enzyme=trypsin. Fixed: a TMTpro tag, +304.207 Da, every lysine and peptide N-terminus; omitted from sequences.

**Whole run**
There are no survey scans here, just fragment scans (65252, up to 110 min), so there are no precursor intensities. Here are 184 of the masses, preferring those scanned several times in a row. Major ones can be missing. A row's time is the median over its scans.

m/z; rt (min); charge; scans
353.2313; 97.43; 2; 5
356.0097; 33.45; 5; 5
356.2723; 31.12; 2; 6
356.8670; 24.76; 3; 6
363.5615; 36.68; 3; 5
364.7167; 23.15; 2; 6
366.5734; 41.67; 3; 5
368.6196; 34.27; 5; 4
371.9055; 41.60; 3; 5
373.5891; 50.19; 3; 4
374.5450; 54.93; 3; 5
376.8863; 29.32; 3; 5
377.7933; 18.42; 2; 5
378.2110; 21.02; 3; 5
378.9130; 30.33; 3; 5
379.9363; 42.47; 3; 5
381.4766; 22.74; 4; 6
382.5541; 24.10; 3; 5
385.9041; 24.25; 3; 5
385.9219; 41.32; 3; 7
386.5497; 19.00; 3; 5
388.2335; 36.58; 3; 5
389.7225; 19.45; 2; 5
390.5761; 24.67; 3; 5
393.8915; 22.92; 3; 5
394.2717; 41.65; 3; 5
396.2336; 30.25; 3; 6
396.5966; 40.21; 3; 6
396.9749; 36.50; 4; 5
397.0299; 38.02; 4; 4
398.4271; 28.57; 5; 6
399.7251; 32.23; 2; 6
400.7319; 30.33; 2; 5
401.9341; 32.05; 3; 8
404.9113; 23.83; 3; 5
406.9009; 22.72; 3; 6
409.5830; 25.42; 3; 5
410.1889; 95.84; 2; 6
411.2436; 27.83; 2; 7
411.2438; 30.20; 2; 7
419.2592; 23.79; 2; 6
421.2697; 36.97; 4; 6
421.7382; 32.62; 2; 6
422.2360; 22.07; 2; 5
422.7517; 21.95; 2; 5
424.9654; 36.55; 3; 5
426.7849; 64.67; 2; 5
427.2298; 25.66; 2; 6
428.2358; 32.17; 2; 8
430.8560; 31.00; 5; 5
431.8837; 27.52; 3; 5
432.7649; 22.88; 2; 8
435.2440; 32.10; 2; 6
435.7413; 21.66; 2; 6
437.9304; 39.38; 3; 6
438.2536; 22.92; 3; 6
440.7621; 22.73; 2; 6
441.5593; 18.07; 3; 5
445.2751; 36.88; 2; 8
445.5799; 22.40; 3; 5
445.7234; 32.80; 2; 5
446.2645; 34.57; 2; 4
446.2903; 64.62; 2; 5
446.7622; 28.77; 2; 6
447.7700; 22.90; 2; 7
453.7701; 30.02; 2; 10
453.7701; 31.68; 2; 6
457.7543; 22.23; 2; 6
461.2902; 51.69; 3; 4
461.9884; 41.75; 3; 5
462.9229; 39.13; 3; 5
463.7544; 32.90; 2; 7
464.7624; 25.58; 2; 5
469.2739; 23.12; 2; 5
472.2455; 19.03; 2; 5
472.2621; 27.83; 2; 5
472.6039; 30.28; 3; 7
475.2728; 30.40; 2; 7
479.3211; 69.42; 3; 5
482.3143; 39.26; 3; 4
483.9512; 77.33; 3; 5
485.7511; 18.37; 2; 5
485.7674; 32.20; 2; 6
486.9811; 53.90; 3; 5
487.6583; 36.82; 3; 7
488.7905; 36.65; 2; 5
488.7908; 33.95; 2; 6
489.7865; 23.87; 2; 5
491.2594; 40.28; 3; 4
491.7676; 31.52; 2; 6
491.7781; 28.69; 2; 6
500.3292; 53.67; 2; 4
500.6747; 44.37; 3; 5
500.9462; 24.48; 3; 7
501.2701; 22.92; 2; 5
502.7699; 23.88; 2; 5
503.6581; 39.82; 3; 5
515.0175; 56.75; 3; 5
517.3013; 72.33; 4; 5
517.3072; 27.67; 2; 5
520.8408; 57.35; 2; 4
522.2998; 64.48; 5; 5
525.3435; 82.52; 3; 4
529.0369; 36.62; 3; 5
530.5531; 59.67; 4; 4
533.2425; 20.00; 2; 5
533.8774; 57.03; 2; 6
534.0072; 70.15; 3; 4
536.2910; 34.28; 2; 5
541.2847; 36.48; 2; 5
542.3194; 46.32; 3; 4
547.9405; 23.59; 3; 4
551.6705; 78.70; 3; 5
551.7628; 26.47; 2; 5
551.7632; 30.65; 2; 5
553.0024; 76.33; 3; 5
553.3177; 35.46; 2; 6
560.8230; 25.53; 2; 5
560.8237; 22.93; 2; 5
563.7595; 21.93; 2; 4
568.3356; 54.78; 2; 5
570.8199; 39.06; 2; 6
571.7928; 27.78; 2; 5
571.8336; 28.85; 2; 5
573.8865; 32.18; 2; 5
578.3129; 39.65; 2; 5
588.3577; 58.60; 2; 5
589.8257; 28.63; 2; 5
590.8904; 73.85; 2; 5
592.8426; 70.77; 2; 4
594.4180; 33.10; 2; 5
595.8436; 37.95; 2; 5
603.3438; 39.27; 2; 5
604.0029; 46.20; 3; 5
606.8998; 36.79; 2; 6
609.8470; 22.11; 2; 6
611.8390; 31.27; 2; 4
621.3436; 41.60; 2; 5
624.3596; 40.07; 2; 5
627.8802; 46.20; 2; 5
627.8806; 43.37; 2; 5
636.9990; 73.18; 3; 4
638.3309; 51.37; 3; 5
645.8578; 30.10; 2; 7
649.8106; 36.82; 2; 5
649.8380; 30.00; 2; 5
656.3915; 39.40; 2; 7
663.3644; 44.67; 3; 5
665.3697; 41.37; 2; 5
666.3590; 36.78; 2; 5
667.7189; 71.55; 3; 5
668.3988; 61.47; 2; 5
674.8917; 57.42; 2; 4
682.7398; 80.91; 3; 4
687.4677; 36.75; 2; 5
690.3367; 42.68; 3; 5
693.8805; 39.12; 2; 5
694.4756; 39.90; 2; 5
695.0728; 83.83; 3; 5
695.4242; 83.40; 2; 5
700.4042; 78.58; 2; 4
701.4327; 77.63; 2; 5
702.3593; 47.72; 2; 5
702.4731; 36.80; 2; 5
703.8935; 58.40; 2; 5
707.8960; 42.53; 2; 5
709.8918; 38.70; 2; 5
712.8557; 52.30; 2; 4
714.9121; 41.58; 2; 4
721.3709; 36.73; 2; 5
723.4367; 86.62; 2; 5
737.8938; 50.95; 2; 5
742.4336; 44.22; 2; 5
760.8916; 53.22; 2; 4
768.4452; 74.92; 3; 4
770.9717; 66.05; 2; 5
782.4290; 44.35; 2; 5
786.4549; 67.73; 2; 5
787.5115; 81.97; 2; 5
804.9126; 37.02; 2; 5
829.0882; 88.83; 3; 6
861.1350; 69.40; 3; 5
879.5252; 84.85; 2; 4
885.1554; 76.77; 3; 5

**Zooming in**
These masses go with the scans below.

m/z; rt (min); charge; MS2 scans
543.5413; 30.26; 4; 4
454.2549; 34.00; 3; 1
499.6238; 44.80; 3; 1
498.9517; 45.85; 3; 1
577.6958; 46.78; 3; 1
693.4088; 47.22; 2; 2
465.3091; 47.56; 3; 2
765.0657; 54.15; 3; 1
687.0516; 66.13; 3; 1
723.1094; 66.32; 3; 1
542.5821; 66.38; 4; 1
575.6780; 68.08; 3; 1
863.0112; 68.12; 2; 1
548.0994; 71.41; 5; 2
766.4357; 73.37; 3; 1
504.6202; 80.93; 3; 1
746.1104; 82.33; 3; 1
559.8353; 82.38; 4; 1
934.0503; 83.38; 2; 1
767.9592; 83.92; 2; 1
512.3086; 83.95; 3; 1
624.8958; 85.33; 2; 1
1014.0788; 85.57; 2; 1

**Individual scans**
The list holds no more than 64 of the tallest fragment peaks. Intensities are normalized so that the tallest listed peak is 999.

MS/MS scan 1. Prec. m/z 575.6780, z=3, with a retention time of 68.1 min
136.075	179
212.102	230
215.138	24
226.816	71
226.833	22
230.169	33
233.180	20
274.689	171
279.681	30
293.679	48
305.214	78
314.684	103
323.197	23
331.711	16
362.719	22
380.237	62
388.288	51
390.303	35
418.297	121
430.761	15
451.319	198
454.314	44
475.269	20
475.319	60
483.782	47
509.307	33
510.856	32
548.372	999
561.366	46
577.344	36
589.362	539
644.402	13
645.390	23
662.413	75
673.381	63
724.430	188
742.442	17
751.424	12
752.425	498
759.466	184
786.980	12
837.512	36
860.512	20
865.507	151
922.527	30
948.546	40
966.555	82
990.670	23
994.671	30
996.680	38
Proposed sequence: LGNYLTPNPK [0.99]
Peak assignments:
136.075 imm(Y)
212.102 int PN
215.138 int LT
274.689 y2++
305.214 cleaved tag
323.197 y3-NH3++
331.711 y3++
380.237 y4++
390.303 a1
418.297 b1
430.761 y5++
451.319 y1
475.319 b2
548.372 y2
561.366 a3
589.362 b3
644.402 y3-H2O
645.390 y3-NH3
662.413 y3
724.430 a4
742.442 y4-NH3
752.425 b4
759.466 y4
837.512 a5
860.512 y5
865.507 b5
948.546 b6-H2O
966.555 b6

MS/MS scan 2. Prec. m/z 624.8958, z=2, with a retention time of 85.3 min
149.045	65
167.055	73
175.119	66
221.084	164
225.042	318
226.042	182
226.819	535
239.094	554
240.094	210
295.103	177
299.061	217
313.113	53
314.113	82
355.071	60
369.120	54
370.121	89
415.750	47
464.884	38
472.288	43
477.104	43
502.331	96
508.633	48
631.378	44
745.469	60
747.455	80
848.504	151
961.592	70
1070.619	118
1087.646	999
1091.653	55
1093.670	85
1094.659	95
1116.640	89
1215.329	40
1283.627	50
Proposed sequence: SLLETLIR [0.90]
Peak assignments:
175.119 y1
502.331 y4
631.378 y5
747.455 b4
848.504 b5
961.592 b6

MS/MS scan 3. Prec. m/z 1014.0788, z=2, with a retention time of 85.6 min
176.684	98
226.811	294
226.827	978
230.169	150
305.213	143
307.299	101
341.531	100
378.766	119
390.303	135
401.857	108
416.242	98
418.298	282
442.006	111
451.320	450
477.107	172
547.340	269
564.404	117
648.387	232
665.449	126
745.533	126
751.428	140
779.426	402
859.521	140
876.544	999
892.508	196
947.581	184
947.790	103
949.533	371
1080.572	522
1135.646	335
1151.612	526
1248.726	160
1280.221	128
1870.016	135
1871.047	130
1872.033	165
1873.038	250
Proposed sequence: IETMLGMAPNTLK [0.99]
Peak assignments:
305.213 cleaved tag
390.303 a1
418.298 b1
451.320 y1
547.340 b2
564.404 y2
648.387 b3
665.449 y3
751.428 a4
779.426 b4
859.521 y5-NH3
876.544 y5
892.508 b5
947.581 y6
949.533 b6
1080.572 b7
1135.646 y8
1151.612 b8
1248.726 y9

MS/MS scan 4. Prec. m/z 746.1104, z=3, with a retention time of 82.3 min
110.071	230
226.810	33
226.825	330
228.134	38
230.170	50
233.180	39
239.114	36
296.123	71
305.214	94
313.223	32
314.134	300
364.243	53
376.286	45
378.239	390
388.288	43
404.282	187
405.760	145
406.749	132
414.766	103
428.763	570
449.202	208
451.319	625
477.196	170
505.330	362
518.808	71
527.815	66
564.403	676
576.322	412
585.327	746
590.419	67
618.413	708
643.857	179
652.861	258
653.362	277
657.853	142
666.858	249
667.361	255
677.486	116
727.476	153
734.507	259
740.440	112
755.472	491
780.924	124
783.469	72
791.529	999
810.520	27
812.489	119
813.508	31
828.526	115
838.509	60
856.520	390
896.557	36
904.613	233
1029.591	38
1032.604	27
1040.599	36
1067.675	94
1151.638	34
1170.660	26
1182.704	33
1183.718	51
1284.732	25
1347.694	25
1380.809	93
Proposed sequence: VTLHTPTDYIGGILK [0.99]
Peak assignments:
110.071 imm(H)
228.134 int IGG
239.114 int HT
296.123 int PTD-H2O
305.214 cleaved tag
314.134 int PTD
376.286 a1
378.239 b4++
404.282 b1
428.763 b5++
449.202 int DYIG
451.319 y1
477.196 int PTDY
505.330 b2
518.808 b7-H2O++
527.815 b7++
564.403 y2
576.322 b8-H2O++
585.327 b8++
590.419 a3
618.413 b3
657.853 b9-H2O++
666.858 b9++
667.361 b9++ isotope
677.486 y3
727.476 a4
734.507 y4
740.440 parent-NH3+++
755.472 b4
791.529 y5
828.526 a5
838.509 b5-H2O
856.520 b5
904.613 y6
1067.675 y7
1151.638 b8-H2O
1182.704 y8
1380.809 y10

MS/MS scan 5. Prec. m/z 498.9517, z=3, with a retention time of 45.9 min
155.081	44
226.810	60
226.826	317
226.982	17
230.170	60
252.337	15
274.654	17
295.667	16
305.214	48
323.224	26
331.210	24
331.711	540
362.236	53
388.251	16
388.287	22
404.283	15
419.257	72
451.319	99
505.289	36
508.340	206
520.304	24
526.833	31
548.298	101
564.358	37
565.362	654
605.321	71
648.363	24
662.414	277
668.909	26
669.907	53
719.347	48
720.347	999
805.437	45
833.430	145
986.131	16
Proposed sequence: GGEGDLPGGK [0.99]
Peak assignments:
155.081 int PG
305.214 cleaved tag
331.711 y4++
362.236 b1
388.251 y5++
419.257 b2
451.319 y1
508.340 y2
520.304 a3
548.298 b3
565.362 y3
605.321 b4
662.414 y4
720.347 b5
805.437 a6
833.430 b6

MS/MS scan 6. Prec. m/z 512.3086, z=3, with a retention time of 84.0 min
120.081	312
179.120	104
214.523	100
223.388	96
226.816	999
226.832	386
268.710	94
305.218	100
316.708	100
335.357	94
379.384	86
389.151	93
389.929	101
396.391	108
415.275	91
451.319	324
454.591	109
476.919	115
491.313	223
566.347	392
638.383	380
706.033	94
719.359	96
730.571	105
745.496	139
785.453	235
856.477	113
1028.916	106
Proposed sequence: SVFFALDK [0.99]
Peak assignments:
120.081 imm(F)
451.319 y1
491.313 b2
566.347 y2
638.383 b3
785.453 b4

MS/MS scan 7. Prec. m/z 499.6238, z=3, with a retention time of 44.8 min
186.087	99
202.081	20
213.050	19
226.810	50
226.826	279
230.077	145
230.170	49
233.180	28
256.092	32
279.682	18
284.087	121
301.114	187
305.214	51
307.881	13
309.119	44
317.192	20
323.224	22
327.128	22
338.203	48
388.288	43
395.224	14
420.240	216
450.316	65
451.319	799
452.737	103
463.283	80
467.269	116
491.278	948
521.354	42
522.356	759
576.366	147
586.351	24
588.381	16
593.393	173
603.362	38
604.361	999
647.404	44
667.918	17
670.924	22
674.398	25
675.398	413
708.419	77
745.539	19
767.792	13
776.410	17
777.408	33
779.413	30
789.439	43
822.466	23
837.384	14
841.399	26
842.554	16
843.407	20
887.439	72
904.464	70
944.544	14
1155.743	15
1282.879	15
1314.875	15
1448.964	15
Proposed sequence: DAIANDAAK [0.99]
Peak assignments:
186.087 int AN
202.081 int ND-CO
230.077 int ND
301.114 int AND
305.214 cleaved tag
420.240 b1
451.319 y1
463.283 a2
491.278 b2
522.356 y2
576.366 a3
586.351 b3-H2O
593.393 y3
604.361 b3
647.404 a4
675.398 b4
708.419 y4
789.439 b5
822.466 y5
887.439 b6-NH3
904.464 b6

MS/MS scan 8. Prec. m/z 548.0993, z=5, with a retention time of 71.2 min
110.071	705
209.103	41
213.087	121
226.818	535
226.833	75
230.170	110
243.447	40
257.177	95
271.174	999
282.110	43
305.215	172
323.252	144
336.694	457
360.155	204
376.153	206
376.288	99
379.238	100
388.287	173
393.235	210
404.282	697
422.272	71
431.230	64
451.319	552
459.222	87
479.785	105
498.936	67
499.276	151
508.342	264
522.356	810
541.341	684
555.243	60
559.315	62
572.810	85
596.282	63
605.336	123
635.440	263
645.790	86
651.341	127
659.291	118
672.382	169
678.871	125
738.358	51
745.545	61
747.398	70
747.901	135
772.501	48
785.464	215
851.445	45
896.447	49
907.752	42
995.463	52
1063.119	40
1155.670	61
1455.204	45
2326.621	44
Proposed sequence: VHMLPDFVHFNHN(deam)AHIAK [0.80]; VHMLPDFVHFN(deam)HNAHIAK [0.15]
Too few site-determining ions to place the modification firmly.
Peak assignments (best match):
110.071 imm(H)
209.103 int AH
213.087 int PD
271.174 b2++
305.215 cleaved tag
336.694 b3++
360.155 int PDF
376.288 a1
393.235 b4++
404.282 b1
422.272 y5++
451.319 y1
459.222 int PDFV
479.785 y6++
499.276 b6++
522.356 y2
541.341 b2
572.810 b7++
596.282 int PDFVH
605.336 y8++
635.440 y3
651.341 y14+++
672.382 b3
678.871 y9++
747.398 y10++
772.501 y4
785.464 b4

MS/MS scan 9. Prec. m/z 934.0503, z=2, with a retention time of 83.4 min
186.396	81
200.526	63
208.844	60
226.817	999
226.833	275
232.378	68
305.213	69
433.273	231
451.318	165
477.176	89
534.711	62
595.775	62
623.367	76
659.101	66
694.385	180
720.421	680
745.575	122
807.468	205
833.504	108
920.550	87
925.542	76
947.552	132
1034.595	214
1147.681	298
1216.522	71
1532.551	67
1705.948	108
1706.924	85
Proposed sequence: QFNLLNLPGDK [0.99]
Peak assignments:
305.213 cleaved tag
433.273 b1
451.318 y1
623.367 y3
694.385 b3
720.421 y4
807.468 b4
833.504 y5
920.550 b5
925.542 parent-NH3++
947.552 y6
1034.595 b6
1147.681 b7

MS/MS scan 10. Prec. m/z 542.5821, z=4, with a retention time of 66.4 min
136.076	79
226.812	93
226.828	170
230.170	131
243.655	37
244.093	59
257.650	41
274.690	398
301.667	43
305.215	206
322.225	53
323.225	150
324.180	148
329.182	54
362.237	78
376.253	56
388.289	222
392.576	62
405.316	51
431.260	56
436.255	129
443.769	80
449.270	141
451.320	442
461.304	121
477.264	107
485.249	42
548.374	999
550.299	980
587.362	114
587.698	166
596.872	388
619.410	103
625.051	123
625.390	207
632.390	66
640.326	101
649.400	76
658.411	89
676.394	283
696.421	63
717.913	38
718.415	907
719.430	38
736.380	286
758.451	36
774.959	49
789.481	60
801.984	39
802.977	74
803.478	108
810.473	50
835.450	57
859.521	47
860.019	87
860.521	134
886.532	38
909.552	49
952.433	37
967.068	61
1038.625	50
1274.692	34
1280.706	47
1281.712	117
Proposed sequence: MNPLKAGDIAPK [0.99]
Peak assignments:
244.093 int AGD
274.690 y2++
305.215 cleaved tag
436.255 b1
443.769 y6-H2O++
451.320 y1
548.374 y2
550.299 b2
596.872 b5++
619.410 y3
632.390 b6++
676.394 int KAGD
718.415 b8++
774.959 b9++
810.473 b10++
886.532 y6-H2O

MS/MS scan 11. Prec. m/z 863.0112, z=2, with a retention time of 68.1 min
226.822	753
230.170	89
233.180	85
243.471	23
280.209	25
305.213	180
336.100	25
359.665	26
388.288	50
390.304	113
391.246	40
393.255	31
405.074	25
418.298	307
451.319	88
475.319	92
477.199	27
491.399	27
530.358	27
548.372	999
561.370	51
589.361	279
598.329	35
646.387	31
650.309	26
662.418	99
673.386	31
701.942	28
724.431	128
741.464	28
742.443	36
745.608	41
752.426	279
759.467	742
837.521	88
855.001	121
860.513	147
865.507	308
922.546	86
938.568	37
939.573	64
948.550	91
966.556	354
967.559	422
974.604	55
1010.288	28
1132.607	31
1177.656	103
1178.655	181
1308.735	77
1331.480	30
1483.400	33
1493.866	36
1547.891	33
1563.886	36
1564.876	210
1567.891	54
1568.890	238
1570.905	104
The same neutral mass as scan 1, in a different charge state and at about the same time. Recurring here: scan 1's b4, b5, b6, y1, y2, y3, y4 and y5.
Proposed sequence: LGNYLTPNPK [0.99]
Peak assignments:
305.213 cleaved tag
390.304 a1
418.298 b1
451.319 y1
475.319 b2
530.358 y2-H2O
548.372 y2
561.370 a3
589.361 b3
662.418 y3
724.431 a4
742.443 y4-NH3
752.426 b4
759.467 y4
860.513 y5
865.507 b5
948.550 b6-H2O
966.556 b6
967.559 b6 isotope
1177.656 b8

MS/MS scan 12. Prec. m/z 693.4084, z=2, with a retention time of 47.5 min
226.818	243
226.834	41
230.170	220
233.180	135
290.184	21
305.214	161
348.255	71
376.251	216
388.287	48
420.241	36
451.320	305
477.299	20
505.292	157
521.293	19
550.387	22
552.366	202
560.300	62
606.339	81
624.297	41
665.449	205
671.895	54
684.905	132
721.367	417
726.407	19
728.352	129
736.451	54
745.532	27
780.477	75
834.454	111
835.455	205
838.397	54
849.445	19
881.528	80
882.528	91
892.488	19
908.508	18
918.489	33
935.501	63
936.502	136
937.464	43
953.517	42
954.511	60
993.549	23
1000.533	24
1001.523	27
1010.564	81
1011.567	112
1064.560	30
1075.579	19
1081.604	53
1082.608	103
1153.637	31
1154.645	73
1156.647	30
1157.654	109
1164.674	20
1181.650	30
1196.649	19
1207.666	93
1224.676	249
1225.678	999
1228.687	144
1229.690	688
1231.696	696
Proposed sequence: AETDLTK [0.99]
Peak assignments:
305.214 cleaved tag
348.255 a1
376.251 b1
451.320 y1
477.299 a2
505.292 b2
552.366 y2
606.339 b3
665.449 y3
721.367 b4
780.477 y4
834.454 b5
881.528 y5
935.501 b6
993.549 y6-NH3
1010.564 y6

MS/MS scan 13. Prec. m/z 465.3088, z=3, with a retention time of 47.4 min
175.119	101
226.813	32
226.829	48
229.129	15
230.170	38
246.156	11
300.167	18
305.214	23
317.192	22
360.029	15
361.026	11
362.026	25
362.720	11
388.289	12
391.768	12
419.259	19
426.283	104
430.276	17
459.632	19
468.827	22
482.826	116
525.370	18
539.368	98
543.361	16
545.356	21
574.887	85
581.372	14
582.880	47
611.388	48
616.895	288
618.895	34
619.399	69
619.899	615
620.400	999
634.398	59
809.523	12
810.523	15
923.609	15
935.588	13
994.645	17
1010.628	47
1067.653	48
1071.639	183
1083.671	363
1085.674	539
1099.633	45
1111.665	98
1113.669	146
Proposed sequence: NKLLAAR [0.90]
Peak assignments:
175.119 y1
229.129 y2-NH3
246.156 y2
300.167 y3-NH3
305.214 cleaved tag
317.192 y3
419.259 b1
426.283 b2++
430.276 y4
459.632 parent-NH3+++
482.826 b3++
539.368 b4++
543.361 y5
574.887 b5++

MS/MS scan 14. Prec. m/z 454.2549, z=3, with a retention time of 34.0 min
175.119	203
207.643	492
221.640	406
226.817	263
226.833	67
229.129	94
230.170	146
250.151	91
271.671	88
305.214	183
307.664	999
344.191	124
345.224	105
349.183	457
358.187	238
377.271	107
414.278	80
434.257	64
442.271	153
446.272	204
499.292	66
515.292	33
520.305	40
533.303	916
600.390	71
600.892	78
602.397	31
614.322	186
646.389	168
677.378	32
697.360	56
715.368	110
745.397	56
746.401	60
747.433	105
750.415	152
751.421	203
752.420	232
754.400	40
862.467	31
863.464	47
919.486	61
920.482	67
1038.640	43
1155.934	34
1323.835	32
Proposed sequence: HGDTLSTVAR [0.99]
Peak assignments:
175.119 y1
221.640 b1++
229.129 y2-NH3
250.151 b2++
305.214 cleaved tag
307.664 b3++
345.224 y3
349.183 b4-H2O++
358.187 b4++
414.278 a1
442.271 b1
446.272 y4
499.292 b2
515.292 y5-H2O
533.303 y5
614.322 b3
646.389 y6
697.360 b4-H2O
715.368 b4
747.433 y7
862.467 y8
919.486 y9
920.482 y9 isotope

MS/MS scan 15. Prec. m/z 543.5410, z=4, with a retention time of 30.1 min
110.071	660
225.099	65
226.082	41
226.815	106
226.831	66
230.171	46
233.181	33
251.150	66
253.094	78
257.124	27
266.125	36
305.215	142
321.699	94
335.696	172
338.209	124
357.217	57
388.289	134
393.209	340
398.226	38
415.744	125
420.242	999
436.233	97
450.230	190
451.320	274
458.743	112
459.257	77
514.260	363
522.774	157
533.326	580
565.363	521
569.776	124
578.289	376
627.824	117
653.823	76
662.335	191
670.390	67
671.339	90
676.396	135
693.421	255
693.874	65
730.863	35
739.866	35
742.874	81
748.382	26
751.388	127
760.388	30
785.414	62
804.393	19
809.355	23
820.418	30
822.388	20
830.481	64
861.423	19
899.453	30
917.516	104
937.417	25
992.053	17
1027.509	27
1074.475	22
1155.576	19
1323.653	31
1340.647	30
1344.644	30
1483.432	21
Proposed sequence: DIHDNQQVSHQNK [0.99]
Peak assignments:
110.071 imm(H)
225.099 int SH
251.150 int IH
253.094 int HD
257.124 int QQ
266.125 int HQ
305.215 cleaved tag
335.696 b3++
393.209 b4++
415.744 y4++
420.242 b1
450.230 b5++
451.320 y1
459.257 y5++
514.260 b6++
533.326 b2
565.363 y2
569.776 b7-NH3++
578.289 b7++
627.824 b8++
662.335 b9-H2O++
670.390 b3
671.339 b9++
676.396 y3-NH3
693.421 y3
693.874 y9++
730.863 b10-H2O++
739.866 b10++
742.874 y10-NH3++
751.388 y10++
785.414 b4
830.481 y4
899.453 b5
917.516 y5
1027.509 b6
1155.576 b7
1323.653 b9-H2O

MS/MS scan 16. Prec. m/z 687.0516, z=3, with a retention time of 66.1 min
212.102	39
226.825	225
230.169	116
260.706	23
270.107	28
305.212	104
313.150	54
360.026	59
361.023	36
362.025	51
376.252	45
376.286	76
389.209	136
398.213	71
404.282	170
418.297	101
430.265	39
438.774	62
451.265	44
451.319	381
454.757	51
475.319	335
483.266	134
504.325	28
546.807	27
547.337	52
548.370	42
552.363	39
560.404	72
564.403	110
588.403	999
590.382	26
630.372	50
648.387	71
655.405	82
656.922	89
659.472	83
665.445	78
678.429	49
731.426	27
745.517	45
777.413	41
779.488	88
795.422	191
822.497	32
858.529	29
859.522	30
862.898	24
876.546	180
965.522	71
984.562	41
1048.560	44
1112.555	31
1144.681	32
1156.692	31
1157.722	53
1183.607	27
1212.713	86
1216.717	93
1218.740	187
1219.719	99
Compared with scan 3, the neutral mass is about 31.99 Da heavier. Recurring here: that scan's b1, b2, b3, y1, y2, y3 and y5. Moved by the same mass: that scan's b7 to 1112.555, b8 to 1183.607.
Proposed sequence: IETM(ox)LGM(ox)APNTLK [0.99]
Peak assignments:
305.212 cleaved tag
313.150 int PNT
418.297 b1
430.265 y5-NH3++
438.774 y5++
451.319 y1
547.337 b2
564.403 y2
630.372 b3-H2O
648.387 b3
665.445 y3
731.426 b4-CH4SO
777.413 b4-H2O
779.488 y4
795.422 b4
858.529 y5-H2O
859.522 y5-NH3
876.546 y5
965.522 b6
1048.560 b7-CH4SO
1112.555 b7
1183.607 b8

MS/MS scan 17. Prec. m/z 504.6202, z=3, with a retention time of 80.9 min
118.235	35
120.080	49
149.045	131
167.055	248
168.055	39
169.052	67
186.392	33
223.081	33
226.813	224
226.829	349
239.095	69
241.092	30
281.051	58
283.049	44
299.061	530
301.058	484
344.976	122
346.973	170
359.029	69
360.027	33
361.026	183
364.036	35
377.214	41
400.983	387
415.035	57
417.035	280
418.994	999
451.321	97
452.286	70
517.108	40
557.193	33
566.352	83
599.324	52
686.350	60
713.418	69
Proposed sequence: FM(ox)SLFDK [0.90]
Peak assignments:
120.080 imm(F)
451.321 y1
452.286 b1
566.352 y2
599.324 b2
686.350 b3
713.418 y3

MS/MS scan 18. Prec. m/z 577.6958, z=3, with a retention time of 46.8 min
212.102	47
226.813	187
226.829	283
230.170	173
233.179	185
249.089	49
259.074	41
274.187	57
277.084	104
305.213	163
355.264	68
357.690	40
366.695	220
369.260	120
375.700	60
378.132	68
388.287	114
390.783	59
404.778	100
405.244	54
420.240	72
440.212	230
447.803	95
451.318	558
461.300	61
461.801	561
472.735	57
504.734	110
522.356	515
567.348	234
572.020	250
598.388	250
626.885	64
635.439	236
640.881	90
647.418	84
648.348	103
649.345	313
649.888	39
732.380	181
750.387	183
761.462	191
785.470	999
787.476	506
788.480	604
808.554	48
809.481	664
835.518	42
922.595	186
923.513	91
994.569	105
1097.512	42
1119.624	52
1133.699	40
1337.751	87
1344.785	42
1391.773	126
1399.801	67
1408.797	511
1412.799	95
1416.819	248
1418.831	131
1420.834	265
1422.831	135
Proposed sequence: KANPNFK [0.95]
Peak assignments:
305.213 cleaved tag
369.260 b1++
404.778 b2++
405.244 y4++
451.318 y1
461.801 b3++
567.348 b5++
572.020 parent-NH3+++
598.388 y2
640.881 b6++
808.554 b2
809.481 y4
922.595 b3
994.569 y6
1133.699 b5

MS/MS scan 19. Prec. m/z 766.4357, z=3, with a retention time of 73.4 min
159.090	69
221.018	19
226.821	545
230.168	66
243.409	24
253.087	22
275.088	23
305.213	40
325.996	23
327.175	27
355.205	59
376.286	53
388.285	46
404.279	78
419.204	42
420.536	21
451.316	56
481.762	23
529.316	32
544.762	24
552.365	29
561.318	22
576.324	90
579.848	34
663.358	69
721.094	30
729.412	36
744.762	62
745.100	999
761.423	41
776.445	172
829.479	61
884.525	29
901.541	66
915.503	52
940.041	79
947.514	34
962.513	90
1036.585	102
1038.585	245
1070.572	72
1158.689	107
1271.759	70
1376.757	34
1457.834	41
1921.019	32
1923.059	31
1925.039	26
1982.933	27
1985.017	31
Proposed sequence: VGDSLWLTGVNKPM(ox)R [0.99]
Peak assignments:
159.090 imm(W)
305.213 cleaved tag
355.205 y3-CH4SO
376.286 a1
404.279 b1
419.204 y3
529.316 y7-CH4SO++
561.318 y7++
576.324 b3
663.358 b4
745.100 parent-CH4SO+++
761.423 y10++
776.445 b5
901.541 y5-CH4SO
915.503 y14-CH4SO++
940.041 b12++
947.514 y14++
962.513 b6
1271.759 y9-CH4SO
1457.834 y10-CH4SO

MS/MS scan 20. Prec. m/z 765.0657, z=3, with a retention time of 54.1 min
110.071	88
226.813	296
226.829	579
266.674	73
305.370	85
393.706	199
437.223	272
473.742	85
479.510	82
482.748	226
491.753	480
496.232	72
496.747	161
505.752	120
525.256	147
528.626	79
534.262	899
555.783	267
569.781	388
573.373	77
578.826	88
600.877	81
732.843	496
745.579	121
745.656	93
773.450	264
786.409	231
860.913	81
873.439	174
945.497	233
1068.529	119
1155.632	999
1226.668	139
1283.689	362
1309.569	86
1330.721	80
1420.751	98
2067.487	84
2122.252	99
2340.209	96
Proposed sequence: AGTHDSHGAPLGDAEIALTR [0.90]
Peak assignments:
110.071 imm(H)
393.706 b5++
437.223 b6++
496.747 b7-H2O++
505.752 b7++
525.256 b8-H2O++
534.262 b8++
569.781 b9++
573.373 y5
773.450 y7
786.409 b5
860.913 b15++
873.439 b6
945.497 y9
1155.632 y11
1226.668 y12
1283.689 y13
1420.751 y14

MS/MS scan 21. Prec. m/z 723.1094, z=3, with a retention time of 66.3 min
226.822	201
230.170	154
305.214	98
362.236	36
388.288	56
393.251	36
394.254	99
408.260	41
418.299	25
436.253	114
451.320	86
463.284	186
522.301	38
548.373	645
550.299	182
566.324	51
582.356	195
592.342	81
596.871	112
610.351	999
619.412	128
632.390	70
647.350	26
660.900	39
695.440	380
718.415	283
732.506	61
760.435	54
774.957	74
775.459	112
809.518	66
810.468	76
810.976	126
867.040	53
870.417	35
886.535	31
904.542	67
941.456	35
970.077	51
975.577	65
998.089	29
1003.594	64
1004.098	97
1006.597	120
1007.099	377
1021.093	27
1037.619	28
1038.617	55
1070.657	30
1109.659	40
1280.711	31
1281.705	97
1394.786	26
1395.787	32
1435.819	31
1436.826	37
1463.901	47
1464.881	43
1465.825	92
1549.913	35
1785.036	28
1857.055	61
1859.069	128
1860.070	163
Same neutral mass as scan 10, at another charge and at about the same time. The peaks in common include scan 10's b5++, b6++, b8++, b9++, b10++, y1, y2 and y3.
Proposed sequence: MNPLKAGDIAPK [0.99]
Peak assignments:
305.214 cleaved tag
408.260 a1
436.253 b1
451.320 y1
522.301 a2
548.373 y2
550.299 b2
596.871 b5++
619.412 y3
632.390 b6++
647.350 b3
660.900 b7++
695.440 y8-H2O++
718.415 b8++
760.435 b4
774.957 b9++
775.459 b9++ isotope
809.518 y10++
810.468 b10++
810.976 b10++ isotope
886.535 y6-H2O
904.542 y6
975.577 y7
1435.819 b8
1436.826 b8 isotope

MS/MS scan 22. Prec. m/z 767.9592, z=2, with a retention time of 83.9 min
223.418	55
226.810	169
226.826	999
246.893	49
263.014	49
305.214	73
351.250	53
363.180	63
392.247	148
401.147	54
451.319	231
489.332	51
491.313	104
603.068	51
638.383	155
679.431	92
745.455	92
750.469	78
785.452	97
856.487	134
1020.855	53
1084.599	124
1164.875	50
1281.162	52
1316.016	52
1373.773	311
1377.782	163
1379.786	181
The same neutral mass as scan 6, in a different charge state and at about the same time. The peaks in common include that scan's b2, b3, b4 and y1.
Proposed sequence: SVFFALDK [0.99]
Peak assignments:
305.214 cleaved tag
392.247 b1
451.319 y1
491.313 b2
638.383 b3
679.431 y3
750.469 y4
785.452 b4
856.487 b5
1084.599 b7

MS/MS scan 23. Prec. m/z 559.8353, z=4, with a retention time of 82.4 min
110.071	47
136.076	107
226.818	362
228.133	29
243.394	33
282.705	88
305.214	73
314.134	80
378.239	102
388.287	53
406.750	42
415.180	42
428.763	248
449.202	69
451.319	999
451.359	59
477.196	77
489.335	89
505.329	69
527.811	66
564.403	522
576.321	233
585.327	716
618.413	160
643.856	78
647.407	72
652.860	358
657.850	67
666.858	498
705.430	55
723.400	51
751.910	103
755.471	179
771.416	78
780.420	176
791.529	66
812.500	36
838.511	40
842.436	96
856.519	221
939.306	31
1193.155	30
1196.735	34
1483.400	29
Same neutral mass as scan 4, at another charge and at about the same time. Recurring here: scan 4's b5, b5++, b7++, b8++, b9++, y1, y2 and y5.
Proposed sequence: VTLHTPTDYIGGILK [0.99]
Peak assignments:
110.071 imm(H)
136.076 imm(Y)
228.133 int IGG
282.705 y2++
305.214 cleaved tag
314.134 int PTD
378.239 b4++
415.180 int TPTD
428.763 b5++
449.202 int DYIG
451.319 y1
477.196 int PTDY
505.329 b2
527.811 b7++
564.403 y2
576.321 b8-H2O++
585.327 b8++
618.413 b3
657.850 b9-H2O++
666.858 b9++
723.400 b10++
751.910 b11++
755.471 b4
771.416 b12-H2O++
780.420 b12++
791.529 y5
838.511 b5-H2O
856.519 b5

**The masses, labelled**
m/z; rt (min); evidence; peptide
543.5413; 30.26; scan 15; DIHDNQQVSHQNK
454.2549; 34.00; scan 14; HGDTLSTVAR
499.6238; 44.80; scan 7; DAIANDAAK
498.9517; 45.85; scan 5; GGEGDLPGGK
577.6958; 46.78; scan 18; KANPNFK
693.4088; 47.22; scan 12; AETDLTK
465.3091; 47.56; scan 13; NKLLAAR
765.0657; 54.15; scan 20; AGTHDSHGAPLGDAEIALTR
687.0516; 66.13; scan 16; IETM(ox)LGM(ox)APNTLK
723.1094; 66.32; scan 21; MNPLKAGDIAPK
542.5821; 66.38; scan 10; MNPLKAGDIAPK
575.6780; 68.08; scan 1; LGNYLTPNPK
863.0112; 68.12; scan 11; LGNYLTPNPK
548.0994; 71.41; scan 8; VHMLPDFVHFNHN(deam)AHIAK (site uncertain)
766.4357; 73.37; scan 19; VGDSLWLTGVNKPM(ox)R
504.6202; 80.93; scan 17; FM(ox)SLFDK
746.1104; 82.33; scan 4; VTLHTPTDYIGGILK
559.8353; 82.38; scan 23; VTLHTPTDYIGGILK
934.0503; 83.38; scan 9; QFNLLNLPGDK
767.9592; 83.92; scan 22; SVFFALDK
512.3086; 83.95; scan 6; SVFFALDK
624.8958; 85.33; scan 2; SLLETLIR
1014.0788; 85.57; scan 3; IETMLGMAPNTLK